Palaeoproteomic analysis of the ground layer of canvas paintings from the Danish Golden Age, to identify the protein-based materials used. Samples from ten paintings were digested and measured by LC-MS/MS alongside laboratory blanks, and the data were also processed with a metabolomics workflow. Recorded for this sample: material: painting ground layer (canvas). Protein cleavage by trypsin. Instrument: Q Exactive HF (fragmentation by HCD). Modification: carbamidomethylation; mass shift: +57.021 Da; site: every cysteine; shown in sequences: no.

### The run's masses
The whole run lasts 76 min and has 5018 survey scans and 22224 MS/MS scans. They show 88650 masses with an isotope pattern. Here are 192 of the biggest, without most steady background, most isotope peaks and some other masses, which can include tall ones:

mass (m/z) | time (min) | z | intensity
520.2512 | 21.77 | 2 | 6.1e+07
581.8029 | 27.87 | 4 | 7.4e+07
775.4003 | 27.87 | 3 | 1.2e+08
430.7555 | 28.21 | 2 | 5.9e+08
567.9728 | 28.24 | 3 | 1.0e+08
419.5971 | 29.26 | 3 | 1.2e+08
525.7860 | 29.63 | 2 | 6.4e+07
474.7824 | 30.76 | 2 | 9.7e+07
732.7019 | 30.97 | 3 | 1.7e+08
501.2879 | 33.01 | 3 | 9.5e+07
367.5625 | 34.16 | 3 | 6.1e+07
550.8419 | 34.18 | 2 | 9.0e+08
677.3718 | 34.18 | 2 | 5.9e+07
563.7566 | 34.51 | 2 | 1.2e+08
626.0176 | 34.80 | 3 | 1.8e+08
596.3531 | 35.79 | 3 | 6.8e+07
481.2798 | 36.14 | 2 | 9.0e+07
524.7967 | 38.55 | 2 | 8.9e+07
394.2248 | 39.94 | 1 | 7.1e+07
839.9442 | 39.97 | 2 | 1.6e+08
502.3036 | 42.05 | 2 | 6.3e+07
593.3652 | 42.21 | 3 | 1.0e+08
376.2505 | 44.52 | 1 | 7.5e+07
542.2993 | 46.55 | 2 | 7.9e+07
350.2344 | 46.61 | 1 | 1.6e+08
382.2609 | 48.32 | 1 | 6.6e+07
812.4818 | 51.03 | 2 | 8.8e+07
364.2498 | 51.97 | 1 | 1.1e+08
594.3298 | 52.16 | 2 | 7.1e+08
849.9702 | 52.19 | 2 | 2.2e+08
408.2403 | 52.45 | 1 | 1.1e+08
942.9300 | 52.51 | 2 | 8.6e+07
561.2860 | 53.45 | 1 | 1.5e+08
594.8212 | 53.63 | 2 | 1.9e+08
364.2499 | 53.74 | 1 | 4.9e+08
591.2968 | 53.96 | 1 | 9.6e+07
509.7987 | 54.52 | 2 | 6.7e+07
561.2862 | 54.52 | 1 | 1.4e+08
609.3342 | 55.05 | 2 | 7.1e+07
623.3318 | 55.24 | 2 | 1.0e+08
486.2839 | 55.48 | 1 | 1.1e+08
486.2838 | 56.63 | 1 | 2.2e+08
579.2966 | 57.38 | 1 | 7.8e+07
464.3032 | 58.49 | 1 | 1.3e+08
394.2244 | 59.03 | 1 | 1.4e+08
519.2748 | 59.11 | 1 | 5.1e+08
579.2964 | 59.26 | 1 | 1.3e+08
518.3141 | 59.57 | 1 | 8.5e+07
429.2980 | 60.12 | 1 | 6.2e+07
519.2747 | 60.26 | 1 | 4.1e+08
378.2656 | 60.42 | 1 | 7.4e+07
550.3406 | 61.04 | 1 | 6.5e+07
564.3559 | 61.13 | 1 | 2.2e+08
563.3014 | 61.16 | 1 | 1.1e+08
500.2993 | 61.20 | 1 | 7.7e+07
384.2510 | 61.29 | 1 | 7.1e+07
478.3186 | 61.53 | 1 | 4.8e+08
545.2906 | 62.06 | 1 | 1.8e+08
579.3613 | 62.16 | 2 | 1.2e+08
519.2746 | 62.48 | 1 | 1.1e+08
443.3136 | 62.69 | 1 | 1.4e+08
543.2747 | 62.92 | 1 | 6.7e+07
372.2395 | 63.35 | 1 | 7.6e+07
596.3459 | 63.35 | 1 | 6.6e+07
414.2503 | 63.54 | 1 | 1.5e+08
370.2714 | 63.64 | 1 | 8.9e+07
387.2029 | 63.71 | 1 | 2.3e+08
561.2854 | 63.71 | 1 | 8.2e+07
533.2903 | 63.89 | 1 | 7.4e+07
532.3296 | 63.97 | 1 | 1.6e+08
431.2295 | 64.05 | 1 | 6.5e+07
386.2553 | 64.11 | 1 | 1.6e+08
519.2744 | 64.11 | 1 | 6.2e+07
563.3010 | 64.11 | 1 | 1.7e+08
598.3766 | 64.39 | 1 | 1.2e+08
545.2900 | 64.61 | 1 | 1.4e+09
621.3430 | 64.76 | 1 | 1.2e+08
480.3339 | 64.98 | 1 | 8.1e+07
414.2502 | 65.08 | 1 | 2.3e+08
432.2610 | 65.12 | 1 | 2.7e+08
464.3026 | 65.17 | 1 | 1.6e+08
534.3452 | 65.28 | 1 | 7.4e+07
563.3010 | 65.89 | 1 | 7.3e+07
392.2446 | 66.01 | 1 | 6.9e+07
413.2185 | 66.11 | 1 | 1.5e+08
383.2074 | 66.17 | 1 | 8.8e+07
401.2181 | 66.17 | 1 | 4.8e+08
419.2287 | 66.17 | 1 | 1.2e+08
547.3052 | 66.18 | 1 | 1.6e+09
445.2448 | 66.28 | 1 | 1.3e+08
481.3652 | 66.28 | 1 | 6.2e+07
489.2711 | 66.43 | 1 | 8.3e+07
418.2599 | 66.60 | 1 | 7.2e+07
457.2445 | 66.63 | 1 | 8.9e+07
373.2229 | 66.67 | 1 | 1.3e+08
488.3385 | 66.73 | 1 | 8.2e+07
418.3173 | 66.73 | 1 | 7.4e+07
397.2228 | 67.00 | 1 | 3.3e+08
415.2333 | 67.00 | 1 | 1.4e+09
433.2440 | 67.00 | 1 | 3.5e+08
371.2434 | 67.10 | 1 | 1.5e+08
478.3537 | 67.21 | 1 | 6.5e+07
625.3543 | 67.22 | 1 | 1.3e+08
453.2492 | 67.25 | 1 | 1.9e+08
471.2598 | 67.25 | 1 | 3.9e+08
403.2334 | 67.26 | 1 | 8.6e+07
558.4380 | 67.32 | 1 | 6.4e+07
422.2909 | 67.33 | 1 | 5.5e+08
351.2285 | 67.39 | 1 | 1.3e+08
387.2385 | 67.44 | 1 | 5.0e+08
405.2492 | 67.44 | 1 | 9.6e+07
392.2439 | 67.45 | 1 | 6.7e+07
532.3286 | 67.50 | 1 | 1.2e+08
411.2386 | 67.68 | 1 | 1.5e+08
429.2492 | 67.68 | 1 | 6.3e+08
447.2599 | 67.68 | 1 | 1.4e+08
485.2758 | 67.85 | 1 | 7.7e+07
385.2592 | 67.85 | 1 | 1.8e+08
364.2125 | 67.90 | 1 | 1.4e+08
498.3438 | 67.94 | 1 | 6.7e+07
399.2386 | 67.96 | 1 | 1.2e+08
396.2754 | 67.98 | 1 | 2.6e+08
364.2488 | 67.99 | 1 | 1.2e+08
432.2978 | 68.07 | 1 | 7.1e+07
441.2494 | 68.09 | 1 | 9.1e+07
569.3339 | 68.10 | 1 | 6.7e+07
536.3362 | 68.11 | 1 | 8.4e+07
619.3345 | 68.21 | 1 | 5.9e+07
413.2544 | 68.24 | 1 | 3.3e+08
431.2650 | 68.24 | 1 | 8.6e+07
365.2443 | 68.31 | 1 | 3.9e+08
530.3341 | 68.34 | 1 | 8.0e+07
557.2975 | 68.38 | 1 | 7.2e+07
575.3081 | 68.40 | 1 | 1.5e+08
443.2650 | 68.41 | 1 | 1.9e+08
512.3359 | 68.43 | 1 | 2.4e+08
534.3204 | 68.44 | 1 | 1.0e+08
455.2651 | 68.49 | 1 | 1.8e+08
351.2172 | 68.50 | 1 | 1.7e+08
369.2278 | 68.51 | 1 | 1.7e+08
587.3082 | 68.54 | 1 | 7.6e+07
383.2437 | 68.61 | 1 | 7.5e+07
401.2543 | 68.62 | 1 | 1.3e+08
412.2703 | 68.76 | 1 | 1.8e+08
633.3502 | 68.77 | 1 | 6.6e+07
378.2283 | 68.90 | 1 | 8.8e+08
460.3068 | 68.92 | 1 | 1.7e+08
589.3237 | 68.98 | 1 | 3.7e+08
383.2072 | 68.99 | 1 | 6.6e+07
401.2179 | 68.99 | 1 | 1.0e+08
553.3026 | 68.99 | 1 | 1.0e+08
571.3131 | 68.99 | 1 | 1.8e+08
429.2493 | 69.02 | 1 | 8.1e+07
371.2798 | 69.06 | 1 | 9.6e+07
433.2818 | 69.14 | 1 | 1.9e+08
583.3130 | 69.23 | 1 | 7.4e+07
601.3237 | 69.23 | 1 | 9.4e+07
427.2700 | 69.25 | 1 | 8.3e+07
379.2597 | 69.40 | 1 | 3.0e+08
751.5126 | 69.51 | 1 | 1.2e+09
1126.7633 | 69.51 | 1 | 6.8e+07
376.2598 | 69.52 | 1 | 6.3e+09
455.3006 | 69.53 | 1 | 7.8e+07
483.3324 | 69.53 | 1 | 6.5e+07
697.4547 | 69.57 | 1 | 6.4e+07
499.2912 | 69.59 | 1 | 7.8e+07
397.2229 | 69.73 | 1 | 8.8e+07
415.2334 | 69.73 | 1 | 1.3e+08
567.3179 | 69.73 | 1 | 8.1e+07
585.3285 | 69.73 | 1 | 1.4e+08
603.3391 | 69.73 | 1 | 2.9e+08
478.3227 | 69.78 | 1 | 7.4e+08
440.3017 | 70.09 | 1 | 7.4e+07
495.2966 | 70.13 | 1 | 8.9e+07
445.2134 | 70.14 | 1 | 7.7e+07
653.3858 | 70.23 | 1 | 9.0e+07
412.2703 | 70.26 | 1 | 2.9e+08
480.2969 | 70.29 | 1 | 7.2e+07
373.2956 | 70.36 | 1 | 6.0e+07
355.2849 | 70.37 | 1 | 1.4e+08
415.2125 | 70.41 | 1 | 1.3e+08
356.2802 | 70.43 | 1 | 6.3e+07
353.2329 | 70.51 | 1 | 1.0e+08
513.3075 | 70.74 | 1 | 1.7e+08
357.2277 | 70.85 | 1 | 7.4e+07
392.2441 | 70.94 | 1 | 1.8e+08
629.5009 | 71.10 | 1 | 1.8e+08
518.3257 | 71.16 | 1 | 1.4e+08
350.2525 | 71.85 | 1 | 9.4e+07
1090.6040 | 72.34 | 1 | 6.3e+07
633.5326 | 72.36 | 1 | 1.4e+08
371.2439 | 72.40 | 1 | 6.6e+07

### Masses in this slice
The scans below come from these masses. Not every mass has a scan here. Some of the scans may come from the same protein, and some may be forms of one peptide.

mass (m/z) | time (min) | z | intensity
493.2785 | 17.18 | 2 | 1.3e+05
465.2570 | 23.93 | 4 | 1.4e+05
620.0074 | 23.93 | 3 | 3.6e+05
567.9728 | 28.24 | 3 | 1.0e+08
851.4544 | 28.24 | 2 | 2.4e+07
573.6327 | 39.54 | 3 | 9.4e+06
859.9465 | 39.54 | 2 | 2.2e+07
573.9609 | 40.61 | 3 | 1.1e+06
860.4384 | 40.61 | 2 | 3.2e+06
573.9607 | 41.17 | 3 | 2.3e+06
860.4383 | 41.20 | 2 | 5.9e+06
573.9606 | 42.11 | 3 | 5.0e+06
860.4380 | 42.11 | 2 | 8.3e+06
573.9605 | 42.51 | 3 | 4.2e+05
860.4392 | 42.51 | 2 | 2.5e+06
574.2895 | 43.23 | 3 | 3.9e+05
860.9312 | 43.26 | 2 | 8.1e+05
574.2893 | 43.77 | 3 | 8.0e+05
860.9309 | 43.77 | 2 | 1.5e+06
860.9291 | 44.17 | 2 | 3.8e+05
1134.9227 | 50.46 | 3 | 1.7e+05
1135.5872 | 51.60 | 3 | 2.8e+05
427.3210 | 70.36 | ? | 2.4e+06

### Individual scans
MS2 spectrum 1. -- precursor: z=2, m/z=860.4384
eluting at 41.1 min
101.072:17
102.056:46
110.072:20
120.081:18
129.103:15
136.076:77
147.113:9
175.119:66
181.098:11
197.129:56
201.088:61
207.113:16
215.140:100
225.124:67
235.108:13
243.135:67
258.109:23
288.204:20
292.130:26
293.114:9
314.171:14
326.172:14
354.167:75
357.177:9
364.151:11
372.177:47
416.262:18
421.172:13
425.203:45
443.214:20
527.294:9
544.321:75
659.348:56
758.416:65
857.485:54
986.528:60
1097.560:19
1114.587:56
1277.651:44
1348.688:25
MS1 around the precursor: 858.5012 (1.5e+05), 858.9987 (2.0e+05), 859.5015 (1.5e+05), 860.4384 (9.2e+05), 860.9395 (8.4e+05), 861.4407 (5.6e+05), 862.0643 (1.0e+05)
Proposed peptide: ELEAYQQ(deam)VVDQQLR [0.99]
Peak annotations:
* 101.072 = immonium Q
* 102.056 = a1
* 136.076 = immonium Y
* 175.119 = y1
* 201.088 = int. EA
* 207.113 = int. AY-28
* 215.140 = a2
* 225.124 = b2-18
* 235.108 = int. AY
* 243.135 = b2
* 258.109 = int. QQ(deam)
* 288.204 = y2
* 292.130 = int. YQ
* 314.171 = int. LEA
* 354.167 = b3-18
* 357.177 = int. QQ(deam)V
* 364.151 = int. EAY
* 372.177 = b3
* 416.262 = y3
* 421.172 = int. YQQ(deam)
* 425.203 = b4-18
* 443.214 = b4
* 527.294 = y4-17
* 544.321 = y4
* 659.348 = y5
* 758.416 = y6
* 857.485 = y7
* 986.528 = y8
* 1097.560 = y9-17
* 1114.587 = y9
* 1277.651 = y10
* 1348.688 = y11

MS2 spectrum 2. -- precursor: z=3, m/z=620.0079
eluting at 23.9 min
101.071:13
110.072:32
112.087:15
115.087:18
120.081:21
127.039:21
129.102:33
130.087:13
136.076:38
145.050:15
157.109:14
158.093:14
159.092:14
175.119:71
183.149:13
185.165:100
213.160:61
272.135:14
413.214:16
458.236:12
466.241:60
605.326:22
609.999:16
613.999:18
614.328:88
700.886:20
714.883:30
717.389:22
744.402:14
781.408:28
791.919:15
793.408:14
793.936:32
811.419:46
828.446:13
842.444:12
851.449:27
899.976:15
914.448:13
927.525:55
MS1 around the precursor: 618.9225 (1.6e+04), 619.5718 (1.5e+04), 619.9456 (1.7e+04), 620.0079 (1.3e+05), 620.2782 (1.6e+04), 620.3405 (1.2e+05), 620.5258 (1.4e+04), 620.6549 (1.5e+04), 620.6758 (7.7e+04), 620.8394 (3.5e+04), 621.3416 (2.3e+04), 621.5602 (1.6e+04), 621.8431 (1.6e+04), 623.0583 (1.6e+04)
Proposed peptide: RDVSPGYRPITVSPGTR [0.99]
Peak annotations:
* 112.087 = immonium R-17
* 136.076 = immonium Y
* 157.109 = y1-18
* 158.093 = y1-17
* 175.119 = y1
* 272.135 = b2
* 413.214 = y4-17
* 458.236 = b4
* 466.241 = b8^2
* 613.999 = precursor-18^3
* 614.328 = precursor-17^3
* 700.886 = y13^2
* 714.883 = b13^2
* 717.389 = y7
* 744.402 = y14^2
* 791.919 = b15^2
* 793.936 = y15^2
* 842.444 = b16^2
* 851.449 = y16^2
* 914.448 = b8-17
* 927.525 = y9

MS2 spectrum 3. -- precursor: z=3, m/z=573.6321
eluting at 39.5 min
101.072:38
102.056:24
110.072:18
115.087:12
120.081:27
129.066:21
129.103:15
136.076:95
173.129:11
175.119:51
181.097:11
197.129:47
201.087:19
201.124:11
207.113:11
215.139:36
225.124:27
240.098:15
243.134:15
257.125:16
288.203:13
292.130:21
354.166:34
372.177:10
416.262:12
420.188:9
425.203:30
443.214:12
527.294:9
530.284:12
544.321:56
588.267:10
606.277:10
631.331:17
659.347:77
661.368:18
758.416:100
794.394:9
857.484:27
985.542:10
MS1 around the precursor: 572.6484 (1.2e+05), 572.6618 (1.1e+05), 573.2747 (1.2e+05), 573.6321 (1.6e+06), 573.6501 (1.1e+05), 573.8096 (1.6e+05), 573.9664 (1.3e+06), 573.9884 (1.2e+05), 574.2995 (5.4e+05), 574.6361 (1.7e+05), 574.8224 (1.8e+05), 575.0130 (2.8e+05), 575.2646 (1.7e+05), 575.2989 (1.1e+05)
Relative to scan 1, this peptide measures about 0.99 Da lighter. Recurring here: that scan's b4, y1, y2, y3, y4, y5, y6 and y7. Shifted by that mass: that scan's y8 to 985.542.
Proposed peptide: ELEAYQQVVDQQLR [0.99]
Peak annotations:
* 101.072 = immonium Q
* 102.056 = a1
* 136.076 = immonium Y
* 175.119 = y1
* 201.087 = int. EA
* 215.139 = a2
* 225.124 = b2-18
* 243.134 = b2
* 257.125 = int. QQ
* 288.203 = y2
* 292.130 = int. YQ
* 354.166 = b3-18
* 372.177 = b3
* 416.262 = y3
* 420.188 = int. YQQ
* 425.203 = b4-18
* 443.214 = b4
* 527.294 = y4-17
* 544.321 = y4
* 588.267 = b5-18
* 606.277 = b5
* 659.347 = y5
* 758.416 = y6
* 857.484 = y7
* 985.542 = y8

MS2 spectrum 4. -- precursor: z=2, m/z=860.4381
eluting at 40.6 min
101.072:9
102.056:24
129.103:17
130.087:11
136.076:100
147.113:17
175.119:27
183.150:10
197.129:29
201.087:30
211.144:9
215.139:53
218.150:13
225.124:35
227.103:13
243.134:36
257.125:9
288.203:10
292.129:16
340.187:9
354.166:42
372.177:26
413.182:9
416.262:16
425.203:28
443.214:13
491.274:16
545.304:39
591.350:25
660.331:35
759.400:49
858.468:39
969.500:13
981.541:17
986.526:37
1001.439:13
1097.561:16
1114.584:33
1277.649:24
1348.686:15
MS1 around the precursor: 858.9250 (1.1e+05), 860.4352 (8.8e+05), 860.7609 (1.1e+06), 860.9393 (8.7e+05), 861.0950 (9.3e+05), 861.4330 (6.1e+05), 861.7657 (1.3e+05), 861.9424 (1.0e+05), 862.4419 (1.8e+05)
Same precursor as scan 1. A modification may sit on another residue here, which would move the fragments between the two sites. Recurring here: that scan's b4, y1, y2, y3, y8, y9, y10 and y11.
Proposed peptide: ELEAYQQVVDQ(deam)QLR [0.95] or ELEAYQQVVDQQ(deam)LR [0.05]
Peak annotations, assuming the first:
* 101.072 = immonium Q
* 102.056 = a1
* 136.076 = immonium Y
* 175.119 = y1
* 201.087 = int. EA
* 215.139 = a2
* 225.124 = b2-18
* 243.134 = b2
* 257.125 = int. QQ
* 288.203 = y2
* 292.129 = int. YQ
* 354.166 = b3-18
* 372.177 = b3
* 416.262 = y3
* 425.203 = b4-18
* 443.214 = b4
* 545.304 = y4
* 660.331 = y5
* 759.400 = y6
* 858.468 = y7
* 969.500 = y8-17
* 986.526 = y8
* 1097.561 = y9-17
* 1114.584 = y9
* 1277.649 = y10
* 1348.686 = y11

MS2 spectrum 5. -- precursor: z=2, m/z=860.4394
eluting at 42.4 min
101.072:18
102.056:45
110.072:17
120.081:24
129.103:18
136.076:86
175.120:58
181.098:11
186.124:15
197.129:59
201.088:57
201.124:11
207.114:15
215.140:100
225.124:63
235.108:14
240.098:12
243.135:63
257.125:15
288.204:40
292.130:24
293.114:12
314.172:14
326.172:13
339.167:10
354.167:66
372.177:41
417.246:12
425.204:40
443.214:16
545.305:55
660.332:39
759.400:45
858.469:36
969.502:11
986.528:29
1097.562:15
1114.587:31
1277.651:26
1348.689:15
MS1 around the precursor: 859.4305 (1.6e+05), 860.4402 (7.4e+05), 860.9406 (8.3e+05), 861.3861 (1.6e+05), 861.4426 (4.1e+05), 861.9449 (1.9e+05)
The same precursor as scan 1. A modification may sit on another residue here, which would move the fragments between the two sites. Shared peaks include that scan's b3, b4, y1, y2, y8, y9, y10 and y11.
Proposed peptide: ELEAYQQVVDQQ(deam)LR [0.95]
Peak annotations:
* 101.072 = immonium Q
* 102.056 = a1
* 136.076 = immonium Y
* 175.120 = y1
* 201.088 = int. EA
* 207.114 = int. AY-28
* 215.140 = a2
* 225.124 = b2-18
* 235.108 = int. AY
* 243.135 = b2
* 257.125 = int. QQ
* 288.204 = y2
* 292.130 = int. YQ
* 314.172 = int. LEA
* 354.167 = b3-18
* 372.177 = b3
* 417.246 = y3
* 425.204 = b4-18
* 443.214 = b4
* 545.305 = y4
* 660.332 = y5
* 759.400 = y6
* 858.469 = y7
* 969.502 = y8-17
* 986.528 = y8
* 1097.562 = y9-17
* 1114.587 = y9
* 1277.651 = y10
* 1348.689 = y11

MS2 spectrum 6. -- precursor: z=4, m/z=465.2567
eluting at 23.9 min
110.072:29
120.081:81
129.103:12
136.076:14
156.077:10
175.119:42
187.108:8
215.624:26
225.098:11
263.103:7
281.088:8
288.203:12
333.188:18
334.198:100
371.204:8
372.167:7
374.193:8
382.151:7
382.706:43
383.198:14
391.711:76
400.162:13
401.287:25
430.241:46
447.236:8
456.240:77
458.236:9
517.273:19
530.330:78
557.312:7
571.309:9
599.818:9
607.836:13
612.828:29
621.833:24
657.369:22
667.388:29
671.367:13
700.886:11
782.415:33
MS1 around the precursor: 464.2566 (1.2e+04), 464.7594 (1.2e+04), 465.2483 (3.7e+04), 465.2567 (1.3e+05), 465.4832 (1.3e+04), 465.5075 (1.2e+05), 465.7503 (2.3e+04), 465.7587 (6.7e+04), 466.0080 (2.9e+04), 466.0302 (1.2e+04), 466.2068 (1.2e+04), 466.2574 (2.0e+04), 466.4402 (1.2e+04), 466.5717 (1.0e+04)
Same neutral mass as scan 2, in a different charge state and at about the same time. Recurring here: that scan's b4, y1 and y13^2.
Proposed peptide: RDVSPGYRPITVSPGTR [0.99]
Peak annotations:
* 136.076 = immonium Y
* 175.119 = y1
* 215.624 = y4^2
* 333.188 = y3
* 371.204 = b3
* 430.241 = y4
* 458.236 = b4
* 517.273 = y5
* 571.309 = b10^2
* 612.828 = b11-18^2
* 621.833 = b11^2
* 671.367 = b12^2
* 700.886 = y13^2

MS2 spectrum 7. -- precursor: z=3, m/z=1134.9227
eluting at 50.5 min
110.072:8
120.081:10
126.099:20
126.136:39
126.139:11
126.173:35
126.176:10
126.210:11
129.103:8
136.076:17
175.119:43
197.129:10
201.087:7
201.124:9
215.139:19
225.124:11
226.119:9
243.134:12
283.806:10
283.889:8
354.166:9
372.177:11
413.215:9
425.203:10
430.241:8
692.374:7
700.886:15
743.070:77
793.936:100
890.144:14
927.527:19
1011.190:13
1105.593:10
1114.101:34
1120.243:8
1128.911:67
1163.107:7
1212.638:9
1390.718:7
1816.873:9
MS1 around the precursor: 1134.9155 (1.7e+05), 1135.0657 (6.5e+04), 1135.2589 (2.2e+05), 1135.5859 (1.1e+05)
Proposed peptide: ELEAYQ(deam)QVVDQQLRDVSPGYRPITVSPGTR [0.40] or ELEAYQQ(deam)VVDQQLRDVSPGYRPITVSPGTR [0.40] or ELEAYQQVVDQQLRDVSPGYRPITVSPGTR picked at isotope +1 [0.05] or something else [0.15]
Peak annotations, assuming the first:
* 136.076 = immonium Y
* 175.119 = y1
* 201.087 = int. EA
* 201.124 = int. TV
* 215.139 = a2
* 225.124 = b2-18
* 243.134 = b2
* 354.166 = b3-18
* 372.177 = b3
* 413.215 = y4-17
* 425.203 = b4-18
* 430.241 = y4
* 692.374 = y13-17^2
* 700.886 = y13^2
* 793.936 = y15^2
* 927.527 = y9
* 1011.190 = y27^3
* 1105.593 = y20-17^2
* 1114.101 = y20^2
* 1128.911 = precursor-18^3
* 1163.107 = y21-17^2
* 1212.638 = y22-17^2
* 1390.718 = y25-17^2
* 1816.873 = b15

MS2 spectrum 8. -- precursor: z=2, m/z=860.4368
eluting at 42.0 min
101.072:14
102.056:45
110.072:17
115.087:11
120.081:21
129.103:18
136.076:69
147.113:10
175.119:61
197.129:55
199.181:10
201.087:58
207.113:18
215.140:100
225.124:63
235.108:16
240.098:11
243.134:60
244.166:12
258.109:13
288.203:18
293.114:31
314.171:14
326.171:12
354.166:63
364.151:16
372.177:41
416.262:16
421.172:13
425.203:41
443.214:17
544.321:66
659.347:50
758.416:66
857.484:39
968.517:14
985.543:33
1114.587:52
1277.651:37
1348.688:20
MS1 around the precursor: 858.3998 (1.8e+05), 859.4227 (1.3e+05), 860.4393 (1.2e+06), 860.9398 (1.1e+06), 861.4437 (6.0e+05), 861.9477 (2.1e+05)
The same precursor as scan 4. A modification may sit on another residue here, which would move the fragments between the two sites. The peaks in common include that scan's b3, b4, y1, y2, y3, y9, y10 and y11.
Proposed peptide: ELEAYQ(deam)QVVDQQLR [0.99]
Peak annotations:
* 101.072 = immonium Q
* 102.056 = a1
* 136.076 = immonium Y
* 175.119 = y1
* 201.087 = int. EA
* 207.113 = int. AY-28
* 215.140 = a2
* 225.124 = b2-18
* 235.108 = int. AY
* 243.134 = b2
* 258.109 = int. Q(deam)Q
* 288.203 = y2
* 293.114 = int. YQ(deam)
* 314.171 = int. LEA
* 354.166 = b3-18
* 364.151 = int. EAY
* 372.177 = b3
* 416.262 = y3
* 421.172 = int. YQ(deam)Q
* 425.203 = b4-18
* 443.214 = b4
* 544.321 = y4
* 659.347 = y5
* 758.416 = y6
* 857.484 = y7
* 968.517 = y8-17
* 985.543 = y8
* 1114.587 = y9
* 1277.651 = y10
* 1348.688 = y11

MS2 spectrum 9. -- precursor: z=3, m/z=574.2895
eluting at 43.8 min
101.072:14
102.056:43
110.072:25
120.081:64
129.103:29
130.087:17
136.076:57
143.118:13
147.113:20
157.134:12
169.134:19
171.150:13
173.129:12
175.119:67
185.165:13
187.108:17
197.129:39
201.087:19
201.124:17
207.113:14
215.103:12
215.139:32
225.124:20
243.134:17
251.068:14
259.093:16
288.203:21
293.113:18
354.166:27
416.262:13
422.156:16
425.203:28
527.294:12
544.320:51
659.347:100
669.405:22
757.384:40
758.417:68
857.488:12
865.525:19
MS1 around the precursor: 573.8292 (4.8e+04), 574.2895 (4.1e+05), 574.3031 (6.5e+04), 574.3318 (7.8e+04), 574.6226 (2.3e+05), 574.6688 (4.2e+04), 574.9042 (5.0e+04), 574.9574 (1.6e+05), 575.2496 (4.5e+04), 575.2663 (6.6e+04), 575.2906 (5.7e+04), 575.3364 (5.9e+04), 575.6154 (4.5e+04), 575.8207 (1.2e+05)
Relative to scan 5, this peptide measures about 0.98 Da heavier. Recurring here: that scan's b2, y1 and y2.
Proposed peptide: ELEAYQ(deam)Q(deam)VVDQQLR [0.75] or ELEAYQ(deam)QVVDQQLR picked at isotope +1 [0.15] or ELEAYQQ(deam)VVDQQLR picked at isotope +1 [0.10]
Peak annotations, assuming the first:
* 101.072 = immonium Q
* 102.056 = a1
* 136.076 = immonium Y
* 175.119 = y1
* 187.108 = int. VD-28
* 201.087 = int. EA
* 215.103 = int. VD
* 215.139 = a2
* 225.124 = b2-18
* 243.134 = b2
* 259.093 = int. Q(deam)Q(deam)
* 288.203 = y2
* 293.113 = int. YQ(deam)
* 354.166 = b3-18
* 416.262 = y3
* 422.156 = int. YQ(deam)Q(deam)
* 425.203 = b4-18
* 527.294 = y4-17
* 544.320 = y4
* 659.347 = y5
* 758.417 = y6
* 857.488 = y7

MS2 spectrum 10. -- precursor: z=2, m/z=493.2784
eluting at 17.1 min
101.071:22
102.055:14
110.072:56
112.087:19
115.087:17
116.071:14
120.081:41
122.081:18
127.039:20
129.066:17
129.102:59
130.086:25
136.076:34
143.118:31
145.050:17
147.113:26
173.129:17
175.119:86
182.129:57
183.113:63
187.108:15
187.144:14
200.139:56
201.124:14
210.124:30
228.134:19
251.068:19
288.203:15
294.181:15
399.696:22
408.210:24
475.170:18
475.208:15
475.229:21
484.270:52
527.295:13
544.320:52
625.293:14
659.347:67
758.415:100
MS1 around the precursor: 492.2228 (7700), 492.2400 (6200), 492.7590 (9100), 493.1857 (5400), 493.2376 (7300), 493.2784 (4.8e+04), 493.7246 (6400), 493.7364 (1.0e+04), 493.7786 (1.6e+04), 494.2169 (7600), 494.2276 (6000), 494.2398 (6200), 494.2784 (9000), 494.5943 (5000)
Compared with scan 3, this peptide measures about 733.33 Da lighter. The peaks in common include scan 3's y1, y2, y4, y5 and y6.
Proposed peptide: QVVDQQLR [0.90]
Peak annotations:
* 101.071 = a1
* 112.087 = immonium R-17
* 175.119 = y1
* 200.139 = a2
* 210.124 = b2-18
* 228.134 = b2
* 288.203 = y2
* 484.270 = precursor-18^2
* 527.295 = y4-17
* 544.320 = y4
* 659.347 = y5
* 758.415 = y6

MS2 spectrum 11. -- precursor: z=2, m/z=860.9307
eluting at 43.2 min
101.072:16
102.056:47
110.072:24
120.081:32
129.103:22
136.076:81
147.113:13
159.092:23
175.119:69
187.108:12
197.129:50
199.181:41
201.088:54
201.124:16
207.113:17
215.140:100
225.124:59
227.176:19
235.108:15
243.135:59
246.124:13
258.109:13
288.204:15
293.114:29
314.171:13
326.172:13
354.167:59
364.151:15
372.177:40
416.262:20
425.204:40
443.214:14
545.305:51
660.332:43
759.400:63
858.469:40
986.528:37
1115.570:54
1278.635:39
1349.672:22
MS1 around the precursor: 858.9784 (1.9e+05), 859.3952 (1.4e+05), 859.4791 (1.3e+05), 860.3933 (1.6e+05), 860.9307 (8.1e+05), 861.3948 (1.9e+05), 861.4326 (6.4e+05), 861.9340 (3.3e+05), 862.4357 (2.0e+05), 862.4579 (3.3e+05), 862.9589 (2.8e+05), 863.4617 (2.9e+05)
Against scan 5, the neutral mass is about 0.98 Da heavier. Shared peaks include scan 5's b4, y1, y2, y4, y5, y6, y7 and y8. Shifted by that mass: that scan's y9 to 1115.570, y10 to 1278.635, y11 to 1349.672.
Proposed peptide: ELEAYQ(deam)QVVDQ(deam)QLR [0.90] or ELEAYQ(deam)QVVDQQ(deam)LR [0.10]
Peak annotations, assuming the first:
* 101.072 = immonium Q
* 102.056 = a1
* 136.076 = immonium Y
* 175.119 = y1
* 201.088 = int. EA
* 207.113 = int. AY-28
* 215.140 = a2
* 225.124 = b2-18
* 235.108 = int. AY
* 243.135 = b2
* 258.109 = int. Q(deam)Q
* 288.204 = y2
* 293.114 = int. YQ(deam)
* 314.171 = int. LEA
* 354.167 = b3-18
* 364.151 = int. EAY
* 372.177 = b3
* 416.262 = y3
* 425.204 = b4-18
* 443.214 = b4
* 545.305 = y4
* 660.332 = y5
* 759.400 = y6
* 858.469 = y7
* 986.528 = y8
* 1115.570 = y9
* 1278.635 = y10
* 1349.672 = y11

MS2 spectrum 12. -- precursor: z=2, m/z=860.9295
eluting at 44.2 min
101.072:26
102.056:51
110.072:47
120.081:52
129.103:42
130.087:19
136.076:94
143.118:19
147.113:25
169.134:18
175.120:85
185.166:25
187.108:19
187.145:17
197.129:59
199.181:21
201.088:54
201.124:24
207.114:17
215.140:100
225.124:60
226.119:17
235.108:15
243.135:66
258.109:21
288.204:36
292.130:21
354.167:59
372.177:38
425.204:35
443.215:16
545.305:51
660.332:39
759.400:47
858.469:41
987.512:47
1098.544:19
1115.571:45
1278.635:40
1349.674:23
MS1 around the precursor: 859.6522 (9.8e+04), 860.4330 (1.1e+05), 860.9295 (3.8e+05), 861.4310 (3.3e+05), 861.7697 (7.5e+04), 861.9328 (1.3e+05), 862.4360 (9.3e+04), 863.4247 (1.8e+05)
Same precursor as scan 11. A modification may sit on another residue here, which would move the fragments between the two sites. Shared peaks include that scan's y2, y4, y5, y6, y7, y9, y10 and y11.
Proposed peptide: ELEAYQQ(deam)VVDQQ(deam)LR [0.70] or ELEAYQQ(deam)VVDQ(deam)QLR [0.25]
Peak annotations, assuming the first:
* 101.072 = immonium Q
* 102.056 = a1
* 136.076 = immonium Y
* 175.120 = y1
* 201.088 = int. EA
* 207.114 = int. AY-28
* 215.140 = a2
* 225.124 = b2-18
* 235.108 = int. AY
* 243.135 = b2
* 258.109 = int. QQ(deam)
* 288.204 = y2
* 292.130 = int. YQ
* 354.167 = b3-18
* 372.177 = b3
* 425.204 = b4-18
* 443.215 = b4
* 545.305 = y4
* 660.332 = y5
* 759.400 = y6
* 858.469 = y7
* 987.512 = y8
* 1098.544 = y9-17
* 1115.571 = y9
* 1278.635 = y10
* 1349.674 = y11

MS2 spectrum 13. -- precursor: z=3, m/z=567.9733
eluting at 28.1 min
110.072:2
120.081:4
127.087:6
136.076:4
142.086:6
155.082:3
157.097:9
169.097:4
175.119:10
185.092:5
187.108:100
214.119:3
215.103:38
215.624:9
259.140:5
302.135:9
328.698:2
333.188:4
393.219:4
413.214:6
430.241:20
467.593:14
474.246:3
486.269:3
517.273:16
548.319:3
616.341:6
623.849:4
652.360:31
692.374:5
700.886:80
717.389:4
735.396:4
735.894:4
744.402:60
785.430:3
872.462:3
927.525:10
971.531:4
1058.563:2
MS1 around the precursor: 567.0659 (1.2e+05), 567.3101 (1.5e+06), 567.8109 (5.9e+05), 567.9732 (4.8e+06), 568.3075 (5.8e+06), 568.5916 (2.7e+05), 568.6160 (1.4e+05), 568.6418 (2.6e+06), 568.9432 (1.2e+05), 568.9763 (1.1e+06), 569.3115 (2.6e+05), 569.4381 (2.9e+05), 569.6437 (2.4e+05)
Relative to scan 6, the neutral mass is about 156.10 Da lighter. Shared peaks include scan 6's y1, y3, y4, y4^2, y5 and y13^2. Shifted by that mass: scan 6's b3 to 215.103 (b2 here), b4 to 302.135 (b3 here).
Proposed peptide: DVSPGYRPITVSPGTR [0.99]
Peak annotations:
* 127.087 = int. PG-28
* 136.076 = immonium Y
* 155.082 = int. PG
* 157.097 = int. SP-28
* 175.119 = y1
* 185.092 = int. SP
* 187.108 = a2
* 215.103 = b2
* 215.624 = y4^2
* 259.140 = y5^2
* 302.135 = b3
* 333.188 = y3
* 413.214 = y4-17
* 430.241 = y4
* 467.593 = y13^3
* 474.246 = int. PGYR
* 517.273 = y5
* 616.341 = y6
* 623.849 = y11^2
* 652.360 = y12^2
* 692.374 = y13-17^2
* 700.886 = y13^2
* 717.389 = y7
* 735.396 = y14-18^2
* 735.894 = y14-17^2
* 744.402 = y14^2
* 785.430 = y15-17^2
* 927.525 = y9

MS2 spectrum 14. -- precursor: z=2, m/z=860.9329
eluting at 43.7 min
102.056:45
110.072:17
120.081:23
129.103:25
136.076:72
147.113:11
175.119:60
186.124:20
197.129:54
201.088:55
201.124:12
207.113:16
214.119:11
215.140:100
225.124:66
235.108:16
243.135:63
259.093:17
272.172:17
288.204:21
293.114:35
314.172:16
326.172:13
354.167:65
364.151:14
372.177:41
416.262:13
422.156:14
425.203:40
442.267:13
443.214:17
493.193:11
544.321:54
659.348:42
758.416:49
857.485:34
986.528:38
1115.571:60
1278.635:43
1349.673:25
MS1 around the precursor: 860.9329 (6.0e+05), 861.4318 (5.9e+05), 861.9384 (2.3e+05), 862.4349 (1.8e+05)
Same precursor as scan 11 and at about the same time. A modification may sit on another residue here, which would move the fragments between the two sites. The peaks in common include scan 11's b4, y1, y2, y3, y8, y9, y10 and y11.
Proposed peptide: ELEAYQ(deam)Q(deam)VVDQQLR [0.99]
Peak annotations:
* 102.056 = a1
* 136.076 = immonium Y
* 175.119 = y1
* 201.088 = int. EA
* 207.113 = int. AY-28
* 215.140 = a2
* 225.124 = b2-18
* 235.108 = int. AY
* 243.135 = b2
* 259.093 = int. Q(deam)Q(deam)
* 288.204 = y2
* 293.114 = int. YQ(deam)
* 314.172 = int. LEA
* 354.167 = b3-18
* 364.151 = int. EAY
* 372.177 = b3
* 416.262 = y3
* 422.156 = int. YQ(deam)Q(deam)
* 425.203 = b4-18
* 443.214 = b4
* 493.193 = int. EAYQ(deam)
* 544.321 = y4
* 659.348 = y5
* 758.416 = y6
* 857.485 = y7
* 986.528 = y8
* 1115.571 = y9
* 1278.635 = y10
* 1349.673 = y11

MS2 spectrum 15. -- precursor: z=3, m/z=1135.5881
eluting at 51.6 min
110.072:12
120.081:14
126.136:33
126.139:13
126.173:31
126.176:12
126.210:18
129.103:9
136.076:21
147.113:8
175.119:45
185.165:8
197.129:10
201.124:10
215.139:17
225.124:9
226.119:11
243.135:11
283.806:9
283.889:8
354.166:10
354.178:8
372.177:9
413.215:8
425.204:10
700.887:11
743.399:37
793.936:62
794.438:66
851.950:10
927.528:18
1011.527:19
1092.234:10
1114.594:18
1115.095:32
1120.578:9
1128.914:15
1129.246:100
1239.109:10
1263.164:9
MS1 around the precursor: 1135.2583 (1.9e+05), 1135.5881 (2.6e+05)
Proposed peptide: ELEAYQQVVDQ(deam)QLRDVSPGYRPITVSPGTR picked at isotope +2 [0.30] or ELEAYQQVVDQQ(deam)LRDVSPGYRPITVSPGTR picked at isotope +2 [0.30] or something else [0.40]
Peak annotations, assuming the first:
* 136.076 = immonium Y
* 175.119 = y1
* 201.124 = int. TV
* 215.139 = a2
* 225.124 = b2-18
* 243.135 = b2
* 354.166 = b3-18
* 372.177 = b3
* 413.215 = y4-17
* 425.204 = b4-18
* 700.887 = y13^2
* 793.936 = y15^2
* 794.438 = y15^2+i
* 927.528 = y9
* 1114.594 = y20^2
* 1115.095 = y20^2+i
* 1128.914 = precursor-18^3
* 1129.246 = precursor-17^3

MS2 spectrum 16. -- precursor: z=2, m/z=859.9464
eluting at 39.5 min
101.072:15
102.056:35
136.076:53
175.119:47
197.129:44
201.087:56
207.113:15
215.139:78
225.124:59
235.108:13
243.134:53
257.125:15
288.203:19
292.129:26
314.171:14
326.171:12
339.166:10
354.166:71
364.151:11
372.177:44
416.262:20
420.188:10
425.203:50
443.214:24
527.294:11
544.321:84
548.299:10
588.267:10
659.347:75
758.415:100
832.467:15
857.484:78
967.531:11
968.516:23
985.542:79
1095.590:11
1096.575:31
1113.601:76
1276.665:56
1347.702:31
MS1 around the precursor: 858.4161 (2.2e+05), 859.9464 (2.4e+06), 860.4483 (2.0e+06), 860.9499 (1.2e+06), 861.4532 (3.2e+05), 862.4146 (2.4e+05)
The same neutral mass as scan 3, at another charge and at about the same time. The peaks in common include scan 3's y1, y2, y3, y4, y5, y6, y7 and y8.
Proposed peptide: ELEAYQQVVDQQLR [0.99]
Peak annotations:
* 101.072 = immonium Q
* 102.056 = a1
* 136.076 = immonium Y
* 175.119 = y1
* 201.087 = int. EA
* 207.113 = int. AY-28
* 215.139 = a2
* 225.124 = b2-18
* 235.108 = int. AY
* 243.134 = b2
* 257.125 = int. QQ
* 288.203 = y2
* 292.129 = int. YQ
* 314.171 = int. LEA
* 354.166 = b3-18
* 364.151 = int. EAY
* 372.177 = b3
* 416.262 = y3
* 420.188 = int. YQQ
* 425.203 = b4-18
* 443.214 = b4
* 527.294 = y4-17
* 544.321 = y4
* 548.299 = y9-18^2
* 588.267 = b5-18
* 659.347 = y5
* 758.415 = y6
* 857.484 = y7
* 967.531 = y8-18
* 968.516 = y8-17
* 985.542 = y8
* 1095.590 = y9-18
* 1096.575 = y9-17
* 1113.601 = y9
* 1276.665 = y10
* 1347.702 = y11

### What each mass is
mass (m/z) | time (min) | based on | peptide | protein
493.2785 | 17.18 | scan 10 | QVVDQQLR | 1Bx14
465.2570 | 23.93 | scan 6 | RDVSPGYRPITVSPGTR | 1Bx14
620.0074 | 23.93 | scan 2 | RDVSPGYRPITVSPGTR | 1Bx14
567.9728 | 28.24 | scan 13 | DVSPGYRPITVSPGTR | 1Bx14
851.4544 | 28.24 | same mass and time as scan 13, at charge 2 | DVSPGYRPITVSPGTR | 1Bx14
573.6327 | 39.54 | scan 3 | ELEAYQQVVDQQLR | 1Bx14
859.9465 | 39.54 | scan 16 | ELEAYQQVVDQQLR | 1Bx14
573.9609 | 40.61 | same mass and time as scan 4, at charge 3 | ELEAYQQVVDQ(deam)QLR (site uncertain) | 1Bx14
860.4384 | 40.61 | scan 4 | ELEAYQQVVDQ(deam)QLR (site uncertain) | 1Bx14
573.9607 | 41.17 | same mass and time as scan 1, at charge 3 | ELEAYQQ(deam)VVDQQLR | 1Bx14
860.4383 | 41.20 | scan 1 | ELEAYQQ(deam)VVDQQLR | 1Bx14
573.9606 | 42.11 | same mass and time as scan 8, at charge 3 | ELEAYQ(deam)QVVDQQLR | 1Bx14
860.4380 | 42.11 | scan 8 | ELEAYQ(deam)QVVDQQLR | 1Bx14
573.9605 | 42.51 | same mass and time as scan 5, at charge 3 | ELEAYQQVVDQQ(deam)LR | 1Bx14
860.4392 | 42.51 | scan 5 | ELEAYQQVVDQQ(deam)LR | 1Bx14
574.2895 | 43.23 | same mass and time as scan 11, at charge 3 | ELEAYQ(deam)QVVDQ(deam)QLR (site uncertain) | 1Bx14
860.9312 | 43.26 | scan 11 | ELEAYQ(deam)QVVDQ(deam)QLR (site uncertain) | 1Bx14
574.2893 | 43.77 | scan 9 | ELEAYQ(deam)Q(deam)VVDQQLR (uncertain) | 1Bx14
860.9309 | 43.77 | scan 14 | ELEAYQ(deam)Q(deam)VVDQQLR | 1Bx14
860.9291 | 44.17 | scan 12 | ELEAYQQ(deam)VVDQQ(deam)LR (site uncertain) | 1Bx14
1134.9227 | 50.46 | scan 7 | ELEAYQ(deam)QVVDQQLRDVSPGYRPITVSPGTR (modification uncertain) | 1Bx14
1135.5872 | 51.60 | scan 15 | ELEAYQQVVDQ(deam)QLRDVSPGYRPITVSPGTR picked at isotope +2 (only a guess) | 1Bx14, if the peptide is right
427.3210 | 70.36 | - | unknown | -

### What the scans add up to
- Scans 1, 2, 3, 4, 5, 6, 7, 8, 9, 10, 11, 12, 13, 14 and 16: 5 peptides of HMW glutenin subunit (1Bx14, Q6UKZ5, Triticum aestivum). These scans cover residues 39-68 of its 795 residues. Scan 15 may belong here too.